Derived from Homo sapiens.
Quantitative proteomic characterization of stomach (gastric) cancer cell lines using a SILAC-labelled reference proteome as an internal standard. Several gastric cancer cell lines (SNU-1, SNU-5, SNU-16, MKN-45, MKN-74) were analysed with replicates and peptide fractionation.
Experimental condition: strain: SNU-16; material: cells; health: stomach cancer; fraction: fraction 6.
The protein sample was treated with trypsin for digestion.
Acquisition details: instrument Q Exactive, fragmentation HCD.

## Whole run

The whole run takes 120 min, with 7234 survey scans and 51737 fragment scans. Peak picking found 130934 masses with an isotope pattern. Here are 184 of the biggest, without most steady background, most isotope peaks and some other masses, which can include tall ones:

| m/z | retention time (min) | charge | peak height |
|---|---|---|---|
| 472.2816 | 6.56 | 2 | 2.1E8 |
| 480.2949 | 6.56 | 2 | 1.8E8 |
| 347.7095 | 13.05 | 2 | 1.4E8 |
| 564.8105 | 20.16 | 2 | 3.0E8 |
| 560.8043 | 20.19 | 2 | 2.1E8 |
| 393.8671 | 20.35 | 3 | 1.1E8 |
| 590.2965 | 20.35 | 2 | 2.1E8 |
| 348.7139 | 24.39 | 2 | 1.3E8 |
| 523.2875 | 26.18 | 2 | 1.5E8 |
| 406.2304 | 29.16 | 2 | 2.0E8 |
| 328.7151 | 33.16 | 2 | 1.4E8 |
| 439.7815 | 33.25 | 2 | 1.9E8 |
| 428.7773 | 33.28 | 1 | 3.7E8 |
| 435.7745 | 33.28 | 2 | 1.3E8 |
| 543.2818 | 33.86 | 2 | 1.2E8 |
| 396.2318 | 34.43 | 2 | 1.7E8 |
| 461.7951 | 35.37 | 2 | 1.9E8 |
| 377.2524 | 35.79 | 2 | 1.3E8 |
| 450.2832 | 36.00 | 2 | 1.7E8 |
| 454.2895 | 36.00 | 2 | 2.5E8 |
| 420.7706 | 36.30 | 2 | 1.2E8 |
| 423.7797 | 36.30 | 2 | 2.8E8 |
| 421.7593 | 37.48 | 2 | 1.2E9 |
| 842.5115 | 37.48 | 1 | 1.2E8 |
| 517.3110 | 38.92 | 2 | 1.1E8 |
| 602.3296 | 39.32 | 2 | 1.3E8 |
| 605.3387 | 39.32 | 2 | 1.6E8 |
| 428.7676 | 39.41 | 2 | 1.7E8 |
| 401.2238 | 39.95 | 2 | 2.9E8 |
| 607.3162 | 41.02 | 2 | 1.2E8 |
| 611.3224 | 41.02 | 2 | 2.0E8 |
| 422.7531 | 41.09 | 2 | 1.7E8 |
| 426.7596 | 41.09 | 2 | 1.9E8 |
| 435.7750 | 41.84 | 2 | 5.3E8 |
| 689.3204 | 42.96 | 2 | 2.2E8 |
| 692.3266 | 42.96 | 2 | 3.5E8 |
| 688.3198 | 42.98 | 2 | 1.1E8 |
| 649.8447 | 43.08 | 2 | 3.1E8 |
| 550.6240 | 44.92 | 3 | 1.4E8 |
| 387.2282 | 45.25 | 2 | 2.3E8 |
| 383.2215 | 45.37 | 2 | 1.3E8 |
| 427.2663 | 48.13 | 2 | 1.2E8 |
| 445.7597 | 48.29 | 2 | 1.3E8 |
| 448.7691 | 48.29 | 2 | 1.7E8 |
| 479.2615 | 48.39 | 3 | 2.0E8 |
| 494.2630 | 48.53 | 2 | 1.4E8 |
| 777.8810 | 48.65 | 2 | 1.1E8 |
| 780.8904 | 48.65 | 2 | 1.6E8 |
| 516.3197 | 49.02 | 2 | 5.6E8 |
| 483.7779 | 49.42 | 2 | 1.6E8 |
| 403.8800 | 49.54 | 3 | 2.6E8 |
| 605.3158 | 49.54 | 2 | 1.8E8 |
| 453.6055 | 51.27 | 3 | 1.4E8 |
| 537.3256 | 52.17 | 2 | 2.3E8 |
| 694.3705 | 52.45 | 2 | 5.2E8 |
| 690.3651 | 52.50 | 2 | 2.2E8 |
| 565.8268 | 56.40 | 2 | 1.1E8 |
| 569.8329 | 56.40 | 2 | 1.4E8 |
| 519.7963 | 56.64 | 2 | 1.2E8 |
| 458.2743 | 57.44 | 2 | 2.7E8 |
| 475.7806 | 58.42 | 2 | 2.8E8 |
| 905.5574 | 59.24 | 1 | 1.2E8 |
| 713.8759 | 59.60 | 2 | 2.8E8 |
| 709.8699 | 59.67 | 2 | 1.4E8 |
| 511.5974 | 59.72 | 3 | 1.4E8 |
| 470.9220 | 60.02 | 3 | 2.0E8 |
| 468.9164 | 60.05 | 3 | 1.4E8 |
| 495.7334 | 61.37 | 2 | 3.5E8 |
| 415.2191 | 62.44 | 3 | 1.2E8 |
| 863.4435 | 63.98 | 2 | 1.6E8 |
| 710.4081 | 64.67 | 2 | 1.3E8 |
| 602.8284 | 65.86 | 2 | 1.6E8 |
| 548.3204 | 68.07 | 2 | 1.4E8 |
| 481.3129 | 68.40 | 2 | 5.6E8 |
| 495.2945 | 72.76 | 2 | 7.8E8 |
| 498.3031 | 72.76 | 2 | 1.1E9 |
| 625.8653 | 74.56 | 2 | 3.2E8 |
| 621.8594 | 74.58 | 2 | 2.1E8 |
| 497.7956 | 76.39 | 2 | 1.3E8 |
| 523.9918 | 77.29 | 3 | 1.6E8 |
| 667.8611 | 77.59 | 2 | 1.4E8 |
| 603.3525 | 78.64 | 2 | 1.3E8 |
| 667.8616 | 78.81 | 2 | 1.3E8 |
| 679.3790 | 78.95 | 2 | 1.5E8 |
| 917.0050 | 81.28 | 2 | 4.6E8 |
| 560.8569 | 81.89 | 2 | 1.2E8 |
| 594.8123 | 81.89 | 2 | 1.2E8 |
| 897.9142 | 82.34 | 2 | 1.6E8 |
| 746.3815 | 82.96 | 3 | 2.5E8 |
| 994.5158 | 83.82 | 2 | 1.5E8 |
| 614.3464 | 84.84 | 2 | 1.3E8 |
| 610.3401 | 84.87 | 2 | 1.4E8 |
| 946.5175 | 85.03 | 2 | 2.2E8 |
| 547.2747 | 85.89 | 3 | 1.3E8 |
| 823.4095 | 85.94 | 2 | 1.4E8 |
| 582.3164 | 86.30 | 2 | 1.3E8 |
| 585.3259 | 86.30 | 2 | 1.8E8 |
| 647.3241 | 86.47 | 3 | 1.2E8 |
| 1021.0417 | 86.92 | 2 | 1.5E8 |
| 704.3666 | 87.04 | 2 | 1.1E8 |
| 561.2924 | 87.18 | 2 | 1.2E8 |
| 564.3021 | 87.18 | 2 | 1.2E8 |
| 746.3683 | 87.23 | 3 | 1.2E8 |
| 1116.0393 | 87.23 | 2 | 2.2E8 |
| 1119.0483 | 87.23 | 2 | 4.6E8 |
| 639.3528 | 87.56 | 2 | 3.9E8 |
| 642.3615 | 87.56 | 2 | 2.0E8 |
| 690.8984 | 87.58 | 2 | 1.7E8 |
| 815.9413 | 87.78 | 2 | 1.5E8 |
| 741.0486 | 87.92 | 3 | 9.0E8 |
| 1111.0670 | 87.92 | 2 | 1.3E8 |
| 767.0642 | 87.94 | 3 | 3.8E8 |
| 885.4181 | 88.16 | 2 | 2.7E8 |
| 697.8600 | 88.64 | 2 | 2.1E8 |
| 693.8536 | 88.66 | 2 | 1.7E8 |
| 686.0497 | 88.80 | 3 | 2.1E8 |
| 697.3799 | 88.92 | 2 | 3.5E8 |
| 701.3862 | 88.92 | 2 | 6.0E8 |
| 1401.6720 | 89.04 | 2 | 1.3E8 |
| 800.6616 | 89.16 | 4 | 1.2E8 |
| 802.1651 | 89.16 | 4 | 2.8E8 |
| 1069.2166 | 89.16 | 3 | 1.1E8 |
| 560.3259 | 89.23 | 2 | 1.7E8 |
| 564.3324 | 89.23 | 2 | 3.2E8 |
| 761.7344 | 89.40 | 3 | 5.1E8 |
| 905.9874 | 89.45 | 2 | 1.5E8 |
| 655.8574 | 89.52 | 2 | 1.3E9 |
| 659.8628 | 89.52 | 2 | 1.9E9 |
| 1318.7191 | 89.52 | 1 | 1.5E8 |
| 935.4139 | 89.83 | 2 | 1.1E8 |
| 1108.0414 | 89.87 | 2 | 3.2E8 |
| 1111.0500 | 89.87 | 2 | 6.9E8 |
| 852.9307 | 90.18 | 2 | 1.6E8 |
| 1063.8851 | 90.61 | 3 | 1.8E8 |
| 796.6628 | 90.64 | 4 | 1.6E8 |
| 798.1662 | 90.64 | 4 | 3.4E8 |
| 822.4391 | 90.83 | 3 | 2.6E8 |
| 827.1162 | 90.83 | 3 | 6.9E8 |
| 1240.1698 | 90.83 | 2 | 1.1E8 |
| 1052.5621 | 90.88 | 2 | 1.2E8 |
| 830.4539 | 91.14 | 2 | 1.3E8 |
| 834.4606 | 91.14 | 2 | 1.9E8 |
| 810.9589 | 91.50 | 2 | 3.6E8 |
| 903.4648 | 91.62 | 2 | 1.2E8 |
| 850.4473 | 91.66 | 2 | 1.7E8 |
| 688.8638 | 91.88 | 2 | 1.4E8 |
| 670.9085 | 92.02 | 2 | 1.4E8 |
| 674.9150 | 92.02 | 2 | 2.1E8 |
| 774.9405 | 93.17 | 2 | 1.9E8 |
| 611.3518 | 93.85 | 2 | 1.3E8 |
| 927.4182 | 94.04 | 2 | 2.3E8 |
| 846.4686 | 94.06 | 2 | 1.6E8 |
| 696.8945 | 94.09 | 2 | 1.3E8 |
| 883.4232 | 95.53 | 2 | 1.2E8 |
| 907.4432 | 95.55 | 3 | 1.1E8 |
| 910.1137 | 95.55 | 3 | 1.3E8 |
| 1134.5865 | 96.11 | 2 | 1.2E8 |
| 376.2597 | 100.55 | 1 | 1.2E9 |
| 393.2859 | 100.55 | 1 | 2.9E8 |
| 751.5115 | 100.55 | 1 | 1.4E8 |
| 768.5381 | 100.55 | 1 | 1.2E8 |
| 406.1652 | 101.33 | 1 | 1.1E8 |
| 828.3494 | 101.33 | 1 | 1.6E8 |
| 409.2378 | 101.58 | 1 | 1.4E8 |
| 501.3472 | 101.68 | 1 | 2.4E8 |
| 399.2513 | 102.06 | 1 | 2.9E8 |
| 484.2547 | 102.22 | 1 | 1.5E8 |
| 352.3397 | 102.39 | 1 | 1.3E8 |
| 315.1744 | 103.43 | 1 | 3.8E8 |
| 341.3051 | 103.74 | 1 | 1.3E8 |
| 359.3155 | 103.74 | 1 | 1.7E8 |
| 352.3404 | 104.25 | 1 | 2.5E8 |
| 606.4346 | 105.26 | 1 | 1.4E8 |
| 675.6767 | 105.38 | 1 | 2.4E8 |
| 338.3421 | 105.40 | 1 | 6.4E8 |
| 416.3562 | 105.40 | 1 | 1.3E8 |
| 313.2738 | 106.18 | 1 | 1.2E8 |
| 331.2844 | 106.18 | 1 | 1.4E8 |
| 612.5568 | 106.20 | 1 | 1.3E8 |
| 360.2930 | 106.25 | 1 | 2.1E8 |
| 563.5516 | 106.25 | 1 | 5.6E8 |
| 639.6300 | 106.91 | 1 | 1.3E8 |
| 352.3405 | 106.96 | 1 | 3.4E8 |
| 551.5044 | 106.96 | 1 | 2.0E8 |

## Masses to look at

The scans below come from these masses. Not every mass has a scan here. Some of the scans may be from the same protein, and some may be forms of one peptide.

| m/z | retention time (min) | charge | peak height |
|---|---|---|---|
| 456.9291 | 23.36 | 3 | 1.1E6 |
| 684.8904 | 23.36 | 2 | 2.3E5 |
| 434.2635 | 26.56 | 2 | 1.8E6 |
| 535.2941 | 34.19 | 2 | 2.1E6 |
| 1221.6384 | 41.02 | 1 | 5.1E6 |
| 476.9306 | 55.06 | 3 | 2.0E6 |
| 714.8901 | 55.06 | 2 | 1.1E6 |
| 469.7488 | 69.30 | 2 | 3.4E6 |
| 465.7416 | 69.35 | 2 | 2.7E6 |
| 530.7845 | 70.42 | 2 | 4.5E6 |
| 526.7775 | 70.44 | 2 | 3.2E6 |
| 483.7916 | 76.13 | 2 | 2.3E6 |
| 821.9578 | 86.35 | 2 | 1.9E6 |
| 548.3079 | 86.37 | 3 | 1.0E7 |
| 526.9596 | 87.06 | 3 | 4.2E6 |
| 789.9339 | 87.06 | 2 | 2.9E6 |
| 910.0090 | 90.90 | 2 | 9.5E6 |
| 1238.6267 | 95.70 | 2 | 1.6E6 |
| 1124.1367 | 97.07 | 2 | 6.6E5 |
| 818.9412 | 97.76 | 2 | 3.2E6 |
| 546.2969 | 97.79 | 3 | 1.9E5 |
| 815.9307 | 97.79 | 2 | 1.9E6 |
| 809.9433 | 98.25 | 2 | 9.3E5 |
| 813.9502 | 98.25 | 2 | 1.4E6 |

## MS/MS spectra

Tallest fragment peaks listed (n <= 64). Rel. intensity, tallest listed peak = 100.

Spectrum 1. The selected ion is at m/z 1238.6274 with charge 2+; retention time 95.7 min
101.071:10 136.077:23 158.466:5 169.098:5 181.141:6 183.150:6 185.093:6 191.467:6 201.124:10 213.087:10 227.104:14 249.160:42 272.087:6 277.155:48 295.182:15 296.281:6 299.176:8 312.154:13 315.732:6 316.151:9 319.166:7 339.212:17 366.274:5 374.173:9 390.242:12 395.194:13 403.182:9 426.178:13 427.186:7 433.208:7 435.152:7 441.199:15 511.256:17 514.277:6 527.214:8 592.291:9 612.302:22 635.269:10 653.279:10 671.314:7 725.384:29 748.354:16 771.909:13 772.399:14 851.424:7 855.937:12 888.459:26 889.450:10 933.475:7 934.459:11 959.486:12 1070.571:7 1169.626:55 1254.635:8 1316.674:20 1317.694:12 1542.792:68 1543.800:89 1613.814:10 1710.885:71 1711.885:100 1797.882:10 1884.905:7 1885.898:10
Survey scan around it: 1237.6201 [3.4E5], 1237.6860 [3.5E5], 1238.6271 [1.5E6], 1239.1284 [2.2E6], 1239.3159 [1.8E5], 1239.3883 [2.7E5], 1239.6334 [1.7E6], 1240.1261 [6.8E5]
Best candidate: YILSDSSPAPEFPLAYLTSENR[+6.0201] (very high)
Protein: Carnitine O-palmitoyltransferase 2, mitochondrial (CPT2, P23786)
Peak labels: imm. Y 136.08, int PA 169.10, y1 181.14, int SP 185.09, int LS 201.12, int PE 227.10, a2 249.16, b2 277.16, y2 295.18, int LSD 316.15, int PEF 374.17, b3 390.24, int PAPE 395.19, int LSDS 403.18, y4 511.26, b5 592.29, y5 612.30, y6 725.38, b7-H2O 748.35, y13²⁺ 771.91, y15²⁺ 855.94, y7 888.46, b9 934.46, y8 959.49, y10 1169.63, y11 1316.67, y13 1542.79, y13 M+1 1543.80, y14 1613.81, y15 1710.89, y15 M+1 1711.89, y16 1797.88

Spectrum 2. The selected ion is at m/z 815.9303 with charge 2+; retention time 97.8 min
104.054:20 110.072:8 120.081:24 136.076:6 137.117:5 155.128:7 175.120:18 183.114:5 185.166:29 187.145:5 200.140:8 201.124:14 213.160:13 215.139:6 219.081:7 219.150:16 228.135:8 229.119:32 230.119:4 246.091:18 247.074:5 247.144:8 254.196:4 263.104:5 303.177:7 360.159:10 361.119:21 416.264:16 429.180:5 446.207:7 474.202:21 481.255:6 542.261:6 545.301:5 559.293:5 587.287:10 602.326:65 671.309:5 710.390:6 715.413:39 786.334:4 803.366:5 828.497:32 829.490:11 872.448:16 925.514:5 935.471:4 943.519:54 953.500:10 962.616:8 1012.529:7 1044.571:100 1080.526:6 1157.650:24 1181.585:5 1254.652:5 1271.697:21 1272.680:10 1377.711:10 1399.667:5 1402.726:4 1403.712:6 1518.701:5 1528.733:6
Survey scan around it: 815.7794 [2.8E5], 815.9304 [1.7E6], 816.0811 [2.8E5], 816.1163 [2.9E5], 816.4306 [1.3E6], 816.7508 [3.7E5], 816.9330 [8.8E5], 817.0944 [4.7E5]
Best candidate: IDMNLTDLLGELQR (very high)
Protein: Protein transport protein Sec23A (SEC23A, Q15436) (or a close relative)
Peak labels: imm. M 104.05, y1 175.12, int LT-CO 187.15, int NL-CO 200.14, a2 201.12, int LT 215.14, int DM-CO 219.08, int NL 228.14, b2 229.12, int MN 246.09, int DM 247.07, y2 303.18, b3 360.16, int DMN 361.12, y3 416.26, a4 446.21, b4 474.20, y4 545.30, a5 559.29, b5 587.29, y5 602.33, b6-NH3 671.31, y6 715.41, b7-NH3 786.33, b7 803.37, y7 828.50, y8-H2O 925.51, y8 943.52, y9 1044.57, y10 1157.65, y11 1271.70, y12 1402.73

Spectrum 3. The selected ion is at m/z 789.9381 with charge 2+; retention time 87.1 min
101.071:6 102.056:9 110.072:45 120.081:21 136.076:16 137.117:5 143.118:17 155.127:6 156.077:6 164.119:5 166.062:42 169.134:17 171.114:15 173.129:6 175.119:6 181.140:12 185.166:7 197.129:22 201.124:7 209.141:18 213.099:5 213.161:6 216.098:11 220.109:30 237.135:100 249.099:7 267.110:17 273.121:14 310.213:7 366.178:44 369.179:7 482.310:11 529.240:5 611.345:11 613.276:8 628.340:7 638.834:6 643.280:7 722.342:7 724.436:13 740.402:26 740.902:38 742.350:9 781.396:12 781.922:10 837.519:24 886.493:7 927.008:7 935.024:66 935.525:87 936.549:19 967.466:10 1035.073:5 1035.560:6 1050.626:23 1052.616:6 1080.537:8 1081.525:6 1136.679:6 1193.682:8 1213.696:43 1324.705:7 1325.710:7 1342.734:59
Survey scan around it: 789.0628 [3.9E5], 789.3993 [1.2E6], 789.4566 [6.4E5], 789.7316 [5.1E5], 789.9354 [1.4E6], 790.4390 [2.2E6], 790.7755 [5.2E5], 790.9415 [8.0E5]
Best candidate: VHEYNVLLETLSR[+6.0201] (very high)
Protein: Alpha-2-macroglobulin receptor-associated protein (LRPAP1, P30533)
Peak labels: imm. E 102.06, imm. H 110.07, imm. Y 136.08, int LS-CO 173.13, y1 181.14, int VL-CO 185.17, int LS 201.12, a2 209.14, int VL 213.16, b2 237.14, int HE-H2O 249.10, int HE 267.11, b3 366.18, y4 482.31, b4 529.24, y5 611.35, b5 643.28, y6 724.44, y12²⁺ 740.40, y12²⁺ M+1 740.90, b6 742.35, y7 837.52, y9 1050.63, b9-NH3 1080.54, y10 1213.70, y11-H2O 1324.71, y11-NH3 1325.71, y11 1342.73

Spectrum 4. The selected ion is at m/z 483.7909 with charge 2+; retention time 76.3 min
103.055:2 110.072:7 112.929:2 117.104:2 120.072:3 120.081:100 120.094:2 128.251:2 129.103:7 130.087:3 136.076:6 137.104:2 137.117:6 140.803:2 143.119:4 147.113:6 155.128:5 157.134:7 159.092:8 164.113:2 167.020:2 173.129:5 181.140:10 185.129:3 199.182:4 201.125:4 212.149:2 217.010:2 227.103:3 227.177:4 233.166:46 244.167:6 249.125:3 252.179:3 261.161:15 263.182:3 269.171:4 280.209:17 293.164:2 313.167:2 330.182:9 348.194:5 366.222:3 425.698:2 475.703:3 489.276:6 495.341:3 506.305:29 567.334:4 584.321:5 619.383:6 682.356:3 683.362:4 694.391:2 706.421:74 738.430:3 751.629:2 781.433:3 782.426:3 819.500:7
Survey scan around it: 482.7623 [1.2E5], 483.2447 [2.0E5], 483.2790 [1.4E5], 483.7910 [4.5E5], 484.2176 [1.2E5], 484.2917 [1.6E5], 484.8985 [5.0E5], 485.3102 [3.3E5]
Best candidate: FLSLPEVR[+6.0201] (very high)
Protein: Probable serine carboxypeptidase CPVL (CPVL, Q9H3G5)
Peak labels: imm. F 120.08, y1-NH3 164.11, int LS-CO 173.13, y1 181.14, int LS 201.13, int PE 227.10, a2 233.17, b2 261.16, y2-NH3 263.18, y2 280.21, b3-H2O 330.18, b3 348.19, y4-NH3 489.28, y4 506.31, y6 706.42, y7 819.50

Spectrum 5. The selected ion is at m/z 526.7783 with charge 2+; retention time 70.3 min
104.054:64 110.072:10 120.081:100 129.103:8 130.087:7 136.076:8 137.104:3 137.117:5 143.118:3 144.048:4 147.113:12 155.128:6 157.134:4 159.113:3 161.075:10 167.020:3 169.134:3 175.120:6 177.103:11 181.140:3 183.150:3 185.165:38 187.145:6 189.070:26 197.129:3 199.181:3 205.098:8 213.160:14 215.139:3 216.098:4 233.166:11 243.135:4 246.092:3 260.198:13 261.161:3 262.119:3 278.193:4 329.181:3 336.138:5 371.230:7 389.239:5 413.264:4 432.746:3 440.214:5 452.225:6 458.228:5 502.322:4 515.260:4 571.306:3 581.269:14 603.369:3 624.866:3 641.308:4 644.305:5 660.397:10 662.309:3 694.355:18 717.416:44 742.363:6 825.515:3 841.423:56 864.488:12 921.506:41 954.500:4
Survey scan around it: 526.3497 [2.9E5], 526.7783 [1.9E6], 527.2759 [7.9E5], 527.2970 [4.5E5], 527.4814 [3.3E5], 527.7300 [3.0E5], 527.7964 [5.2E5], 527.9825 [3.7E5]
Best candidate: MGFGGTLEIK (very high)
Protein: Protein transport protein Sec23A (SEC23A, Q15436)
Peak labels: imm. M 104.05, imm. F 120.08, y1-H2O 129.10, y1-NH3 130.09, y1 147.11, a2 161.08, int GF-CO 177.10, int TL-CO 187.15, b2 189.07, int TL-H2O 197.13, int GF 205.10, int TL 215.14, int GGT 216.10, int LE 243.14, y2 260.20, int GFG 262.12, int GGTL 329.18, b3 336.14, y3-H2O 371.23, y3 389.24, y8²⁺ 432.75, y4 502.32, y5 603.37, y6 660.40, y7 717.42, y8 864.49, y9 921.51
Probable co-eluting peptide: VIFLENYR (2+), giving y1 175.12, b2 213.16, y3 452.23, y4 581.27, y5 694.36, y6 841.42

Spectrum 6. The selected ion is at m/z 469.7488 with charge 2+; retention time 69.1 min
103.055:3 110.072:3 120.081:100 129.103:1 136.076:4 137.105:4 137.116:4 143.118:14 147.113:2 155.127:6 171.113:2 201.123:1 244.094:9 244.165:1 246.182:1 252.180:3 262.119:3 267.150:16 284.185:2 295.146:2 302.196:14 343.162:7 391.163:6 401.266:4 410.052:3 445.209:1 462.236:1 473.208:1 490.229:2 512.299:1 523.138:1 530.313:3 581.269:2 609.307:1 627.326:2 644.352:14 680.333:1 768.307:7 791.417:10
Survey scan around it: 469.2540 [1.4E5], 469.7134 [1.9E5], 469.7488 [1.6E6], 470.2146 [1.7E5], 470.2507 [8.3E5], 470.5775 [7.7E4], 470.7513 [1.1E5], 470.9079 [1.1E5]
Best candidate: FFNEVFK[+8.0142] (very high)
Protein: Carnitine O-palmitoyltransferase 2, mitochondrial (CPT2, P23786)
Peak labels: imm. F 120.08, y1-H2O 137.12, y1 155.13, int NE 244.09, int FN 262.12, a2 267.15, y2-H2O 284.19, b2 295.15, y2 302.20, int NEV 343.16, int FNE 391.16, y3 401.27, int FNEV 490.23, y4-H2O 512.30, y4 530.31, y5-NH3 627.33, y5 644.35, y6 791.42

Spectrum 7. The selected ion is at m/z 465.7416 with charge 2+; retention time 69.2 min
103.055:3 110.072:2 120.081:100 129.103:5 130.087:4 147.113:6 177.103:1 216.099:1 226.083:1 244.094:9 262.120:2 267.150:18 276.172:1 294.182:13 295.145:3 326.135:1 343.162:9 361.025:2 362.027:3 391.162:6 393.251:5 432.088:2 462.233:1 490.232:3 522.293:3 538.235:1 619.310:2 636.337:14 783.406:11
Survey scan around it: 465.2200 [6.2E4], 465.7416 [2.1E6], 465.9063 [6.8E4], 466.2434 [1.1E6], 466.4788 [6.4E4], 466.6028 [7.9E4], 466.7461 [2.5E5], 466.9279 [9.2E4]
Against scan 6, the neutral mass is about 8.01 Da lighter. Recurring here: that scan's b2. Shifted by that mass: that scan's y1 to 147.11, y2 to 294.18, y3 to 393.25, y4 to 522.29, y5 to 636.34.
Best candidate: FFNEVFK (very high)
Protein: Carnitine O-palmitoyltransferase 2, mitochondrial (CPT2, P23786)
Peak labels: imm. F 120.08, y1-H2O 129.10, y1-NH3 130.09, y1 147.11, int NE-CO 216.10, int NE-H2O 226.08, int NE 244.09, int FN 262.12, a2 267.15, y2-H2O 276.17, y2 294.18, b2 295.15, int NEV 343.16, int FNE 391.16, y3 393.25, int FNEV 490.23, y4 522.29, b4 538.24, y5-NH3 619.31, y5 636.34, y6 783.41

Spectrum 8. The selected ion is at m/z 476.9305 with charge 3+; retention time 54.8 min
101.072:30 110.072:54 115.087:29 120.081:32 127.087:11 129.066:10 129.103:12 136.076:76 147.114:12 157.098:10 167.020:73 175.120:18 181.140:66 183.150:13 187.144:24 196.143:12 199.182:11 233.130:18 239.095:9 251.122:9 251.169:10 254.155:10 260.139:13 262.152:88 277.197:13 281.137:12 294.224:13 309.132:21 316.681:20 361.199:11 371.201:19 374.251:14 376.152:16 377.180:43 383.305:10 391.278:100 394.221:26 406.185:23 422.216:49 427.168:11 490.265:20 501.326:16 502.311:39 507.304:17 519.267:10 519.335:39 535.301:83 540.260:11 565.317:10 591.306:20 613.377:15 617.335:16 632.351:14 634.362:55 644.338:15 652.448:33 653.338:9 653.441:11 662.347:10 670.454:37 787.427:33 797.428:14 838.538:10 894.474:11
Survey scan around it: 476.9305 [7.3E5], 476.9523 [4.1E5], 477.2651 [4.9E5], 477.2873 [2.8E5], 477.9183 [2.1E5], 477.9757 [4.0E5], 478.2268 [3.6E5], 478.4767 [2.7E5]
Best candidate: GGGHILPYDQPLR[+6.0201] (very high)
Protein: Probable serine carboxypeptidase CPVL (CPVL, Q9H3G5)
Peak labels: imm. Q 101.07, imm. H 110.07, imm. Y 136.08, y1 181.14, y3²⁺ 196.14, y2-NH3 277.20, a4 281.14, y2 294.22, b4 309.13, b7²⁺ 316.68, y3-NH3 374.25, int PYD 376.15, y3 391.28, a5 394.22, b5 422.22, y4-H2O 501.33, y4-NH3 502.31, a6 507.30, y4 519.34, b6 535.30, y5-NH3 617.34, b7 632.35, y5 634.36, y6 797.43, y7 894.47

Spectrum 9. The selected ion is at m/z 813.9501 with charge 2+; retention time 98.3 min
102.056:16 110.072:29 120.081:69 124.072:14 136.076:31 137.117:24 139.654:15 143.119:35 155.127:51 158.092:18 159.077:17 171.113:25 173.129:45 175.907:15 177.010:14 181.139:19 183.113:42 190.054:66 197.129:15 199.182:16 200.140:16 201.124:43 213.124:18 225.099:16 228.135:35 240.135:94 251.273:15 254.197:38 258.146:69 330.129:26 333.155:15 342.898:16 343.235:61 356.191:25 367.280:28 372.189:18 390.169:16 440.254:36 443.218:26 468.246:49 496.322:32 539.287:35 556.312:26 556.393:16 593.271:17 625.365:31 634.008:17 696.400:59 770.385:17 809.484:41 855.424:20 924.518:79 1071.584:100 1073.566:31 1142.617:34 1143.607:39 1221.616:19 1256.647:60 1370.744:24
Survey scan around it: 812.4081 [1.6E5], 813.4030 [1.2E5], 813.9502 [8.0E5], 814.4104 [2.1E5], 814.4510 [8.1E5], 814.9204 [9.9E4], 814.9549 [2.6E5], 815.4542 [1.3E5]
Best candidate: LSGLNAFDIAEELVK[+8.0142] (very high)
Protein: Methyl-CpG-binding domain protein 3 (MBD3, O95983)
Peak labels: imm. E 102.06, imm. F 120.08, y1-H2O 137.12, int GL-CO 143.12, y1 155.13, int GL 171.11, a2 173.13, b2-H2O 183.11, int LN-CO 200.14, b2 201.12, int LN 228.14, b3-H2O 240.14, y2 254.20, b3 258.15, int AEE 330.13, int NAF 333.16, int GLNA 356.19, y3 367.28, int SGLN 372.19, int IAEE 443.22, b5-NH3 468.25, y4 496.32, b6-NH3 539.29, b6 556.31, y5 625.37, y6 696.40, y7 809.48, y8 924.52, y9 1071.58, y10 1142.62, y11 1256.65

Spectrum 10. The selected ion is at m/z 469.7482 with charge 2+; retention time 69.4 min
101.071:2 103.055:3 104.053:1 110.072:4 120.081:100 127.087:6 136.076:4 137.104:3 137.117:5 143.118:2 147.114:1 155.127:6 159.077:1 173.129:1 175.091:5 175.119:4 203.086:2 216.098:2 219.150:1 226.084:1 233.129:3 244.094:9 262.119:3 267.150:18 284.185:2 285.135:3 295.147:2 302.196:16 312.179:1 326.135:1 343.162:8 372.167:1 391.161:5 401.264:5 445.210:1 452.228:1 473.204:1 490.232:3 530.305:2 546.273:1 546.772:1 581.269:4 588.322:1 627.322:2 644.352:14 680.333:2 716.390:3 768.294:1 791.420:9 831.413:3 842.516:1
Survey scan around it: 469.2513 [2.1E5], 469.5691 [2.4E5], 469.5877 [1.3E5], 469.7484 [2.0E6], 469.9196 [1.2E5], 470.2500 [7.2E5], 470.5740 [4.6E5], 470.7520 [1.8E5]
The same precursor as scan 6 and at about the same time. The peaks in common include that scan's b2, y1, y2, y3, y4, y5 and y6.
Best candidate: FFNEVFK[+8.0142] (very high)
Protein: Carnitine O-palmitoyltransferase 2, mitochondrial (CPT2, P23786)
Peak labels: imm. F 120.08, y1-H2O 137.12, y1 155.13, int NE-CO 216.10, int NE-H2O 226.08, int NE 244.09, int FN 262.12, a2 267.15, y2-H2O 284.19, b2 295.15, y2 302.20, int NEV 343.16, int FNE 391.16, y3 401.26, int FNEV 490.23, y4 530.31, y5-NH3 627.32, y5 644.35, y6 791.42

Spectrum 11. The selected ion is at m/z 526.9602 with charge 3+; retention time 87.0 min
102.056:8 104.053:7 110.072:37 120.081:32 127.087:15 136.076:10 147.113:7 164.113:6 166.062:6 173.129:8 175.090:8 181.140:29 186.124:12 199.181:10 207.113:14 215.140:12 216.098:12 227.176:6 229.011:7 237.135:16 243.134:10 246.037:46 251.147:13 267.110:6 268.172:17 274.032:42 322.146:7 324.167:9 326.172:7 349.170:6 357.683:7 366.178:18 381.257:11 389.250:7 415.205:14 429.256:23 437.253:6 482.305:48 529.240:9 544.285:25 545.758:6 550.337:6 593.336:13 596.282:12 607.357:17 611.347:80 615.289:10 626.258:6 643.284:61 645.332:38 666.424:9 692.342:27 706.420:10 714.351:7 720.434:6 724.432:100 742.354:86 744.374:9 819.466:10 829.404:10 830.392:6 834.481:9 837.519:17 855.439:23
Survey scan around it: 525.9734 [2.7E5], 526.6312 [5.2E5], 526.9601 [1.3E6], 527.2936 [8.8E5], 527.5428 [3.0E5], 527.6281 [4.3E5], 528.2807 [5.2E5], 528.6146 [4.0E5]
Same neutral mass as scan 3, in a different charge state and at about the same time. Shared peaks include that scan's b4, b5, b6, y1, y4, y5, y6 and y7.
Best candidate: VHEYNVLLETLSR[+6.0201] (very high)
Protein: Alpha-2-macroglobulin receptor-associated protein (LRPAP1, P30533)
Peak labels: imm. E 102.06, imm. H 110.07, imm. Y 136.08, y1-NH3 164.11, y1 181.14, int LL-CO 199.18, int TL 215.14, int LL 227.18, b2 237.14, int LE 243.13, y2-NH3 251.15, int HE 267.11, y2 268.17, b5²⁺ 322.15, b3 366.18, y3 381.26, y4 482.31, b4 529.24, y5-H2O 593.34, y5 611.35, a5 615.29, b5-NH3 626.26, b5 643.28, y6-H2O 706.42, y6 724.43, b6 742.35, y7 837.52, b7 855.44

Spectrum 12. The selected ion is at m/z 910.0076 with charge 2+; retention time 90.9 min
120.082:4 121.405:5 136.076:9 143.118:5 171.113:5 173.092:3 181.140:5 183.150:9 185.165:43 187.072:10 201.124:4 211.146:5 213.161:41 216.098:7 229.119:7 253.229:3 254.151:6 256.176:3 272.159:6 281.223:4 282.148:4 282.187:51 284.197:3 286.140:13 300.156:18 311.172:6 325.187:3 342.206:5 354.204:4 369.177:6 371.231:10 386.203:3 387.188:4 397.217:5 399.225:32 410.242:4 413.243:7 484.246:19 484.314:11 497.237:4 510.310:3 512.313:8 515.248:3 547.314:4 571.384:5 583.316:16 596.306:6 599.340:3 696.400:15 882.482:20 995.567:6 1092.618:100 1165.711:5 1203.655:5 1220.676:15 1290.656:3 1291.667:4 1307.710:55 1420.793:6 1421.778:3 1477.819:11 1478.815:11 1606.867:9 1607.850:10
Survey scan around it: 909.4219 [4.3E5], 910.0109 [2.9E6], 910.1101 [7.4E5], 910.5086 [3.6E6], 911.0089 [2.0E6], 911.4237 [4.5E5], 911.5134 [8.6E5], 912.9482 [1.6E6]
Best candidate: IVEGISQPIWLVSDTR[+6.0201] (very high)
Protein: Phosphomevalonate kinase (PMVK, Q15126)
Peak labels: int GI-CO 143.12, int GI 171.11, y1 181.14, int PI-CO 183.15, a2 185.17, int EG 187.07, int IS 201.12, int PI 211.15, b2 213.16, int SQ 216.10, int VE 229.12, int EGI-H2O 282.15, y2 282.19, int VEG 286.14, int EGI 300.16, b3 342.21, a4 371.23, int GISQ 386.20, int EGIS 387.19, y3 397.22, b4 399.23, y4 484.25, a5 484.31, int PIWL 510.31, b5 512.31, y5 583.32, b6 599.34, y6 696.40, y7 882.48, y8 995.57, y9 1092.62, y10-NH3 1203.66, y10 1220.68, y11 1307.71, y12 1420.79, y13 1477.82, y13 M+1 1478.82, y14 1606.87

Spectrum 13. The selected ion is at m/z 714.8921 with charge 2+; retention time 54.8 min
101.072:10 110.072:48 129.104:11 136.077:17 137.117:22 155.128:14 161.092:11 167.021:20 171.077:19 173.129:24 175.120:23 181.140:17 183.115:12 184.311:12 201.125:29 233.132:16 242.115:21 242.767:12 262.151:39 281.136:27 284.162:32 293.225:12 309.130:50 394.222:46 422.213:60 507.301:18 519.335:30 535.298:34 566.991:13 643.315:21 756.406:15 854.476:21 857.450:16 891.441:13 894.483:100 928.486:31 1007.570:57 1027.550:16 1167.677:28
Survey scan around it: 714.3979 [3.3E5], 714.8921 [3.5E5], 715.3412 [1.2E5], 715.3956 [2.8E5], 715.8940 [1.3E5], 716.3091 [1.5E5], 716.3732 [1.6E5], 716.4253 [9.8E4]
Same neutral mass as scan 8, at another charge and at about the same time. The peaks in common include scan 8's b4, b5, b6, y1, y4 and y7.
Best candidate: GGGHILPYDQPLR[+6.0201] (moderate)
Protein: Probable serine carboxypeptidase CPVL (CPVL, Q9H3G5), if the peptide is right
Peak labels: imm. Q 101.07, imm. H 110.07, imm. Y 136.08, y1 181.14, a4 281.14, b4 309.13, a5 394.22, b5 422.21, a6 507.30, y4 519.34, b6 535.30, y7 894.48, y8 1007.57

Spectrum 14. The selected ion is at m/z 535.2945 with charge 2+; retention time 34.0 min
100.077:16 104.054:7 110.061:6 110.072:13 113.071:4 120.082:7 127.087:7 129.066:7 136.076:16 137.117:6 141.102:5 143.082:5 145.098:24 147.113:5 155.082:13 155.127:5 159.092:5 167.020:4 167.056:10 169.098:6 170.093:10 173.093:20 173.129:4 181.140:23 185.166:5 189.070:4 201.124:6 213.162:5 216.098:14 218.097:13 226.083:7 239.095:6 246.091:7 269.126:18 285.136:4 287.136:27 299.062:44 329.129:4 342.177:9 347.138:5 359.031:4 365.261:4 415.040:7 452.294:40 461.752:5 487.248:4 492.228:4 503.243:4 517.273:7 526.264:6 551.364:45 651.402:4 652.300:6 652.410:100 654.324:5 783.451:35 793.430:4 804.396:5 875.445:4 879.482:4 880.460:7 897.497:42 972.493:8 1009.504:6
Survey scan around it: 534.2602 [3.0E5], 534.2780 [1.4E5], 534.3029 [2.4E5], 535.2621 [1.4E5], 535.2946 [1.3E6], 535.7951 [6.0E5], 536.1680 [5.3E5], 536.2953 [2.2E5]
Best candidate: ATNMTVSAIR[+6.0201] (very high)
Protein: Carnitine O-palmitoyltransferase 2, mitochondrial (CPT2, P23786)
Peak labels: imm. M 104.05, a2 145.10, b2-H2O 155.08, b2 173.09, int TV-CO 173.13, y1 181.14, int TV 201.12, int TN 216.10, int NM-CO 218.10, int NM 246.09, b3-H2O 269.13, b3 287.14, int TNM-H2O 329.13, int TNM 347.14, y3 365.26, y4 452.29, y5 551.36, y6 652.41, y7 783.45, y8-H2O 879.48, y8-NH3 880.46, y8 897.50

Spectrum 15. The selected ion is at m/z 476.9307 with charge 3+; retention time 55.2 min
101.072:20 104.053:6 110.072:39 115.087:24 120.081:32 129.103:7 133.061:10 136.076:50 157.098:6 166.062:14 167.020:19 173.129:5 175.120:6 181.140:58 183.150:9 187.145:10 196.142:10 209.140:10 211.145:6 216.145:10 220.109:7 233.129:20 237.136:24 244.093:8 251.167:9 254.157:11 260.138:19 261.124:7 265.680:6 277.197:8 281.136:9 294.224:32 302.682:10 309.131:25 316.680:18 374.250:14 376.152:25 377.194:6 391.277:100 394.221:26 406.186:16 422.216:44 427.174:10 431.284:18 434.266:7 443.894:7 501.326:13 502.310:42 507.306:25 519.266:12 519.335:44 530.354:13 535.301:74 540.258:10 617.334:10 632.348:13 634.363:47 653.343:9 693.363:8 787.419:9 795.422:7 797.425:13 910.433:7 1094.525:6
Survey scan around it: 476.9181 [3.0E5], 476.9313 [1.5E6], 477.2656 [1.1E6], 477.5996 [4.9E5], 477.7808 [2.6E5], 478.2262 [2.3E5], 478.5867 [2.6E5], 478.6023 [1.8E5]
The same precursor as scan 8 and at about the same time. Shared peaks include that scan's b7²⁺, y1, y2, y3, y3²⁺, y4, y5 and y6.
Best candidate: GGGHILPYDQPLR[+6.0201] (very high)
Protein: Probable serine carboxypeptidase CPVL (CPVL, Q9H3G5)
Peak labels: imm. Q 101.07, imm. H 110.07, imm. Y 136.08, y1 181.14, int LP-CO 183.15, y3²⁺ 196.14, int LP 211.15, int PY-CO 233.13, int DQ 244.09, int PY 261.12, y2-NH3 277.20, a4 281.14, y2 294.22, b4 309.13, b7²⁺ 316.68, y3-NH3 374.25, int PYD 376.15, y3 391.28, a5 394.22, b5 422.22, y4-H2O 501.33, y4-NH3 502.31, a6 507.31, y4 519.34, b6 535.30, y5-NH3 617.33, b7 632.35, y5 634.36, b8 795.42, y6 797.43

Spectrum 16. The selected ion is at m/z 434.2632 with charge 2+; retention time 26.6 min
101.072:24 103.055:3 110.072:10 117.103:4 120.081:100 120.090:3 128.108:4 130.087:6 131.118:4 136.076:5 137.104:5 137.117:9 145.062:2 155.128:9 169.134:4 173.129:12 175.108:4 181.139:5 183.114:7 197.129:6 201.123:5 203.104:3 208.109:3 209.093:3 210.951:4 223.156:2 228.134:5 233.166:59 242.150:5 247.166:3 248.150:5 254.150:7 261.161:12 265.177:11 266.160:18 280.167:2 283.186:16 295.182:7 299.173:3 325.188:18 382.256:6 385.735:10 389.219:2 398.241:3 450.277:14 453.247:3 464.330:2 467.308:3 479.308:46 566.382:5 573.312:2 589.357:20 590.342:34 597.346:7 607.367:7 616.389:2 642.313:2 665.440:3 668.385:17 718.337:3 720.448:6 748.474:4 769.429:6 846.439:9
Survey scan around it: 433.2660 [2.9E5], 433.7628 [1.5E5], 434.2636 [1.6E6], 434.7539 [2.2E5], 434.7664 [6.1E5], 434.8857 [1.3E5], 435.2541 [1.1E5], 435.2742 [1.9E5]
Best candidate: FLQPVQK[+8.0142] (very high)
Protein: Protein transport protein Sec23A (SEC23A, Q15436)
Peak labels: imm. Q 101.07, imm. F 120.08, y1-H2O 137.12, y1 155.13, int PV-CO 169.13, int PV 197.13, int VQ 228.13, a2 233.17, int LQ 242.15, b2 261.16, y2-H2O 265.18, y2-NH3 266.16, y2 283.19, int QPV 325.19, y3 382.26, b3 389.22, int QPVQ 453.25, y4 479.31, y5-NH3 590.34, y5 607.37, y6 720.45

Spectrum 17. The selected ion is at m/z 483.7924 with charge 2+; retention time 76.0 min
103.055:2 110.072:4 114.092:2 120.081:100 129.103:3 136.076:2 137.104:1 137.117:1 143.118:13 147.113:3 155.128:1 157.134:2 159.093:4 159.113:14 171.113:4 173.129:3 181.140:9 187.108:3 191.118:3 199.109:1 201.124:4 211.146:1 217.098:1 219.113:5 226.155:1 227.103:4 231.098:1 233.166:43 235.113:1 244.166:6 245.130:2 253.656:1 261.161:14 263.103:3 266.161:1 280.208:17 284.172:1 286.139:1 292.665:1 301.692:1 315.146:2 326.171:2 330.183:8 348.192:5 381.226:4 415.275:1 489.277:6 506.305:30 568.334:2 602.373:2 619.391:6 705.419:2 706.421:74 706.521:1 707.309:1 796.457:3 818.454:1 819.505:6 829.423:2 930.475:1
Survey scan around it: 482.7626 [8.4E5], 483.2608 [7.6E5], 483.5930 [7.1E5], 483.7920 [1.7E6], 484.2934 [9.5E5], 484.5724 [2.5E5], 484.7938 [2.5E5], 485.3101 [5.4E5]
Same precursor as scan 4 and at about the same time. The peaks in common include scan 4's b2, b3, y1, y2, y4, y6 and y7.
Best candidate: FLSLPEVR[+6.0201] (very high)
Protein: Probable serine carboxypeptidase CPVL (CPVL, Q9H3G5)
Peak labels: imm. F 120.08, int LS-CO 173.13, y1 181.14, int PE-CO 199.11, int LS 201.12, int LP 211.15, int PE 227.10, a2 233.17, y4²⁺ 253.66, b2 261.16, y2 280.21, int PEV 326.17, b3-H2O 330.18, b3 348.19, y4-NH3 489.28, y4 506.31, y5 619.39, y6 706.42, y7 819.51

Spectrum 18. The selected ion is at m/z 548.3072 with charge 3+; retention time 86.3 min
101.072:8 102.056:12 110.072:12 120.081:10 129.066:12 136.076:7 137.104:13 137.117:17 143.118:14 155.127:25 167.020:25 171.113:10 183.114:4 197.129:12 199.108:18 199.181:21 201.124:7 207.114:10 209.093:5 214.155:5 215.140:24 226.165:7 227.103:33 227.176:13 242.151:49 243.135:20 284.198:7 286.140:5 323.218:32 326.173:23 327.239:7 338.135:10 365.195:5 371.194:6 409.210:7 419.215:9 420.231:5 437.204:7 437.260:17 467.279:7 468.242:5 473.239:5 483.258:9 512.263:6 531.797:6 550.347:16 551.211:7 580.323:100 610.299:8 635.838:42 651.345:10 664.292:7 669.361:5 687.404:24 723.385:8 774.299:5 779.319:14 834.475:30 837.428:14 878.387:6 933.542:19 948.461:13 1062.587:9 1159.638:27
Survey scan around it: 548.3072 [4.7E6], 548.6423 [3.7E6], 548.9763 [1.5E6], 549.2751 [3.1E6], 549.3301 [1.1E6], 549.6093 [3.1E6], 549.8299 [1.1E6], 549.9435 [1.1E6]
Best candidate: AGLLEPEVFHLNPAK[+8.0142] (very high)
Protein: Carnitine O-palmitoyltransferase 2, mitochondrial (CPT2, P23786)
Peak labels: a2 101.07, imm. E 102.06, imm. H 110.07, imm. F 120.08, b2 129.07, y1-H2O 137.12, int GL-CO 143.12, y1 155.13, int GL 171.11, int EP-CO 199.11, int LL-CO 199.18, int EP-H2O 209.09, a3 214.16, int LE-CO 215.14, y2 226.17, int EP 227.10, int LL 227.18, b3 242.15, int LE 243.14, int GLL 284.20, y3 323.22, int PEV 326.17, int HLN 365.20, y4-NH3 420.23, y4 437.26, y8²⁺ 467.28, int PEVF 473.24, int FHLN 512.26, y9²⁺ 531.80, y5 550.35, y10²⁺ 580.32, int PEVFH 610.30, y11-H2O²⁺ 635.84, y6 687.40, int PEVFHL 723.39, y7 834.48, y8 933.54, y9 1062.59, y10 1159.64

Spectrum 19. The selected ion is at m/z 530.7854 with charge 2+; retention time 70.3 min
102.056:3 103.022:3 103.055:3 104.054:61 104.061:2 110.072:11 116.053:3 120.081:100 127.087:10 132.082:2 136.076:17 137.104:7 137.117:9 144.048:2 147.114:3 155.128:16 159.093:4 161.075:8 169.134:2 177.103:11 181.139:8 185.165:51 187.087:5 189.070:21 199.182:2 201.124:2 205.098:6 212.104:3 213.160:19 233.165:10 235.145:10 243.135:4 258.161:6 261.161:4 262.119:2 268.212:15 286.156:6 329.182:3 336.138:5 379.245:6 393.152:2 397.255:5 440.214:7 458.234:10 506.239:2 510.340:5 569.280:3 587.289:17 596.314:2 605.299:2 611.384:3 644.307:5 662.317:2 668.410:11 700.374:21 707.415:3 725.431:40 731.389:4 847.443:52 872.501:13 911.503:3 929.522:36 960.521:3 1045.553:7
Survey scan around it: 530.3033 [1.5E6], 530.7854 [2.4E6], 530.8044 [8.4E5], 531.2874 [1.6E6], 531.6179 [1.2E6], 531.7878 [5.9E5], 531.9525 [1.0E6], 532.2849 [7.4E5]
Compared with scan 5, this peptide measures about 8.01 Da heavier. Recurring here: that scan's b2 and b3. Shifted by that mass: scan 5's y1 to 155.13, y2 to 268.21, y3 to 397.26, y4 to 510.34, y5 to 611.38.
Best candidate: MGFGGTLEIK[+8.0142] (very high)
Protein: Protein transport protein Sec23A (SEC23A, Q15436)
Peak labels: imm. E 102.06, imm. M 104.05, imm. F 120.08, y1-H2O 137.12, y1 155.13, a2 161.08, int GF-CO 177.10, b2 189.07, int GF 205.10, int LE 243.14, int GFG 262.12, y2 268.21, int GGTL 329.18, b3 336.14, y3-H2O 379.25, y3 397.26, y4 510.34, y5 611.38, y6 668.41, y7-H2O 707.42, y7 725.43, y8 872.50, y9-H2O 911.50, y9 929.52

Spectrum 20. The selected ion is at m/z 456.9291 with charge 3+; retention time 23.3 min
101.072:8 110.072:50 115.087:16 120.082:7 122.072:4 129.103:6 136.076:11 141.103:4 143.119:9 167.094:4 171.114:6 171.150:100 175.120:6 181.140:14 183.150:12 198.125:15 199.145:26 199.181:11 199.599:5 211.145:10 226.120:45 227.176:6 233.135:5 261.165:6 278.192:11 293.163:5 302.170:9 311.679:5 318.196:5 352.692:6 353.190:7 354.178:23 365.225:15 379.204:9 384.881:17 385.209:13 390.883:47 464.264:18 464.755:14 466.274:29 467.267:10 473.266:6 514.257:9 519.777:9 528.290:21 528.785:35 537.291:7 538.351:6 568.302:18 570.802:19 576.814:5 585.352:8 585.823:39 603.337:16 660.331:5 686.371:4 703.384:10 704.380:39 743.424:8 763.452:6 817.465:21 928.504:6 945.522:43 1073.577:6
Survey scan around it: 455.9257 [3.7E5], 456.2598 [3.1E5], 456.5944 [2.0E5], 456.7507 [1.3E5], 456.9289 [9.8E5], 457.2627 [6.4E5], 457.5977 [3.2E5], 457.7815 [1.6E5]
Best candidate: VVPQQITHTSPR[+6.0201] (very high)
Protein: Histone deacetylase complex subunit SAP130 (SAP130, Q9H0E3)
Peak labels: imm. Q 101.07, imm. H 110.07, a2 171.15, y1 181.14, int PQ-CO 198.13, b2 199.15, int PQ 226.12, y2-NH3 261.17, y2 278.19, y5-H2O²⁺ 293.16, y5²⁺ 302.17, y6²⁺ 352.69, int PQQ 354.18, y3 365.23, y10³⁺ 390.88, y8-H2O²⁺ 464.26, y8-NH3²⁺ 464.76, y4 466.27, y8²⁺ 473.27, y9-H2O²⁺ 528.29, y9-NH3²⁺ 528.79, y9²⁺ 537.29, y10-H2O²⁺ 576.81, y10²⁺ 585.82, y5 603.34, y6-H2O 686.37, y6 704.38, y7 817.47, y8-NH3 928.50, y8 945.52, y9 1073.58

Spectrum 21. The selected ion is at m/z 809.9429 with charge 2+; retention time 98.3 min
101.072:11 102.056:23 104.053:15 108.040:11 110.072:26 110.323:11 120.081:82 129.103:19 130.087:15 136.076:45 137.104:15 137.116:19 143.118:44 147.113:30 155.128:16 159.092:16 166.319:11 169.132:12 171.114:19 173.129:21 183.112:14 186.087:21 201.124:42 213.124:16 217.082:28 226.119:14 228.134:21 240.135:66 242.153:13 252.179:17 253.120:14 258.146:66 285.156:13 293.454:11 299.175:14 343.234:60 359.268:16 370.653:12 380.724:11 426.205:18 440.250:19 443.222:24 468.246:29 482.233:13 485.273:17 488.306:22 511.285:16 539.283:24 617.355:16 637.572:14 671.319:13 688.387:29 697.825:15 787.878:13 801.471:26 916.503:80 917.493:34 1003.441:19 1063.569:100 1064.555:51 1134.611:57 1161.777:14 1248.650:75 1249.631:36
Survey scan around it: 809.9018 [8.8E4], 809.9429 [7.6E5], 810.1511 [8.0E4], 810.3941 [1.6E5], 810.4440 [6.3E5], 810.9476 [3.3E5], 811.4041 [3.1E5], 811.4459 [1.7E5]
Against scan 9, the neutral mass is about 8.01 Da lighter. Recurring here: that scan's b2 and b3. Shifted by that mass: that scan's y1 to 147.11, y3 to 359.27, y4 to 488.31, y5 to 617.36, y6 to 688.39.
Best candidate: LSGLNAFDIAEELVK (very high)
Protein: Methyl-CpG-binding domain protein 3 (MBD3, O95983)
Peak labels: imm. E 102.06, imm. F 120.08, y1-H2O 129.10, y1-NH3 130.09, int GL-CO 143.12, y1 147.11, int GL 171.11, a2 173.13, b2-H2O 183.11, int NA 186.09, b2 201.12, int LN 228.13, b3-H2O 240.14, b3 258.15, int GLN 285.16, int LNA 299.18, y3 359.27, b5-NH3 468.25, b5 485.27, y4 488.31, b6-NH3 539.28, y5 617.36, y6 688.39, y7 801.47, y8 916.50, y9 1063.57, y10 1134.61, y11 1248.65

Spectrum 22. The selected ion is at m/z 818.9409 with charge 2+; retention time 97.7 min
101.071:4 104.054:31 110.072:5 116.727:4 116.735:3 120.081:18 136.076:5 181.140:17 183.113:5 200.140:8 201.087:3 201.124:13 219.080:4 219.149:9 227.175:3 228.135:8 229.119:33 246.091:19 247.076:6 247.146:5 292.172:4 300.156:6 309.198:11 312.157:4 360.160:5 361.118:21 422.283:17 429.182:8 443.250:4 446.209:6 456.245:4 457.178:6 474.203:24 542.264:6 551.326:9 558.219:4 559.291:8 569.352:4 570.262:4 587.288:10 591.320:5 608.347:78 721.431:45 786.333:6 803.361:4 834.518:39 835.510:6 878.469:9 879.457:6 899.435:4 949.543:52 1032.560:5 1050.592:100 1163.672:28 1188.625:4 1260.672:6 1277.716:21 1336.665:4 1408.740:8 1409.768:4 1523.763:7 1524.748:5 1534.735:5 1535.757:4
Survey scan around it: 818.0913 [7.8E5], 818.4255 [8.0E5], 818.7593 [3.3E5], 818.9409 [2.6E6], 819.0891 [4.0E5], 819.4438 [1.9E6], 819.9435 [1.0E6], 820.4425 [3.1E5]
Relative to scan 2, the neutral mass is about 6.02 Da heavier. Shared peaks include that scan's b2, b3, b4, b5 and b7. Moved by the same mass: that scan's y1 to 181.14, y2 to 309.20, y3 to 422.28, y4 to 551.33, y5 to 608.35.
Best candidate: IDMNLTDLLGELQR[+6.0201] (very high)
Protein: Protein transport protein Sec23A (SEC23A, Q15436) (or a close relative)
Peak labels: imm. Q 101.07, imm. M 104.05, y1 181.14, int NL-CO 200.14, a2 201.12, int DM-CO 219.08, int LL 227.18, int NL 228.14, b2 229.12, int MN 246.09, int DM 247.08, y2-NH3 292.17, int LGE 300.16, y2 309.20, b3 360.16, int DMN 361.12, y3 422.28, int LTDL 443.25, a4 446.21, b4-NH3 457.18, b4 474.20, y4 551.33, a5 559.29, b5-NH3 570.26, b5 587.29, y5-NH3 591.32, y5 608.35, y6 721.43, b7-NH3 786.33, b7 803.36, y7 834.52, y8 949.54, y9 1050.59, y10 1163.67, y11 1277.72

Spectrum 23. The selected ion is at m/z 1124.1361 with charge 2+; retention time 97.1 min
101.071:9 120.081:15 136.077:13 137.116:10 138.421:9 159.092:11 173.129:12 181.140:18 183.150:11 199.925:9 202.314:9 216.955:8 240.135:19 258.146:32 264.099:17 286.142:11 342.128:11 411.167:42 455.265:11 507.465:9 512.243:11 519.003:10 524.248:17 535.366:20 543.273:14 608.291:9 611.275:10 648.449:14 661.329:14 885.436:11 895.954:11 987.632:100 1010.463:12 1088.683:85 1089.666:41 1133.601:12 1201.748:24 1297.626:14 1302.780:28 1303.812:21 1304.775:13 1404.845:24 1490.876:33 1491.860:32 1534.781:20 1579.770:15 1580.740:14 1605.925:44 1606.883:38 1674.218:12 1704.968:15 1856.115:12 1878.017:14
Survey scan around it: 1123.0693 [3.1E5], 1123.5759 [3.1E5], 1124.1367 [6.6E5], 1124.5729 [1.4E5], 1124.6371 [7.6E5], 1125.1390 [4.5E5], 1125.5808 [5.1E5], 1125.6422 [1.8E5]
Best candidate: LGSLGDVDSTTLTPELLLQIR[+6.0201] (very high)
Protein: Sec1 family domain-containing protein 2 (SCFD2, Q8WU76)
Peak labels: imm. Q 101.07, y1 181.14, b3-H2O 240.14, b3 258.15, int LGD 286.14, y4 535.37, b6 543.27, y5 648.45, y8 987.63, y9 1088.68, y10 1201.75, y13 1490.88, y14 1605.93, y15 1704.97

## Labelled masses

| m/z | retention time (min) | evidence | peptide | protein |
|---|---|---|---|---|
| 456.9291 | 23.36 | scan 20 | VVPQQITHTSPR[+6.0201] | SAP130 |
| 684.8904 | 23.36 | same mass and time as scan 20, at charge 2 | VVPQQITHTSPR[+6.0201] | SAP130 |
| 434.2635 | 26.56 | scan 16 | FLQPVQK[+8.0142] | SEC23A |
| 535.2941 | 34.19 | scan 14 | ATNMTVSAIR[+6.0201] | CPT2 |
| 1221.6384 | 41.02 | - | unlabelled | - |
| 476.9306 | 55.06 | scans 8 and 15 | GGGHILPYDQPLR[+6.0201] | CPVL |
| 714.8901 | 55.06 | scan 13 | GGGHILPYDQPLR[+6.0201] (uncertain) | CPVL, if the peptide is right |
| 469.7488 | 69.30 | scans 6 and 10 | FFNEVFK[+8.0142] | CPT2 |
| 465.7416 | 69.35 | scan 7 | FFNEVFK | CPT2 |
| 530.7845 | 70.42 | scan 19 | MGFGGTLEIK[+8.0142] | SEC23A |
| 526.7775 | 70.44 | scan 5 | MGFGGTLEIK | SEC23A |
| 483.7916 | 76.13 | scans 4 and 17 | FLSLPEVR[+6.0201] | CPVL |
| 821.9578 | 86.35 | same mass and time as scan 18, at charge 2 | AGLLEPEVFHLNPAK[+8.0142] | CPT2 |
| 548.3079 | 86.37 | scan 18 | AGLLEPEVFHLNPAK[+8.0142] | CPT2 |
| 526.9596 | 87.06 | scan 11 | VHEYNVLLETLSR[+6.0201] | LRPAP1 |
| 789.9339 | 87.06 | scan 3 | VHEYNVLLETLSR[+6.0201] | LRPAP1 |
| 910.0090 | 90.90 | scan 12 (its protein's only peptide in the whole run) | IVEGISQPIWLVSDTR[+6.0201] | PMVK (rests on one peptide) |
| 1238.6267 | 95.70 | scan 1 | YILSDSSPAPEFPLAYLTSENR[+6.0201] | CPT2 |
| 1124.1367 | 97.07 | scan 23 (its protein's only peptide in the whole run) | LGSLGDVDSTTLTPELLLQIR[+6.0201] | SCFD2 (rests on one peptide) |
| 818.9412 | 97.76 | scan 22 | IDMNLTDLLGELQR[+6.0201] | SEC23A (or a close relative) |
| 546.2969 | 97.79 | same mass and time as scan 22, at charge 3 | IDMNLTDLLGELQR[+6.0201] | SEC23A (or a close relative) |
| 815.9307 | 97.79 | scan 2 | IDMNLTDLLGELQR | SEC23A (or a close relative) |
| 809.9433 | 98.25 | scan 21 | LSGLNAFDIAEELVK | MBD3 |
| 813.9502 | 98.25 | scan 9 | LSGLNAFDIAEELVK[+8.0142] | MBD3 |

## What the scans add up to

- Scans 1, 6, 7, 10, 14 and 18: 4 peptides of Carnitine O-palmitoyltransferase 2, mitochondrial (CPT2, P23786). These scans cover residues 152-161, 168-182, 275-296 and 383-389 of its 658 residues.
- Scans 2, 5, 16, 19 and 22: 3 peptides of Protein transport protein Sec23A (SEC23A, Q15436). These scans cover residues 229-249 and 400-409 of its 765 residues. 1 of the peptides could also come from a close relative.
- Scans 4, 8, 15 and 17: 2 peptides of Probable serine carboxypeptidase CPVL (CPVL, Q9H3G5). These scans cover residues 332-339 and 445-457 of its 476 residues. Scan 13 may belong here too.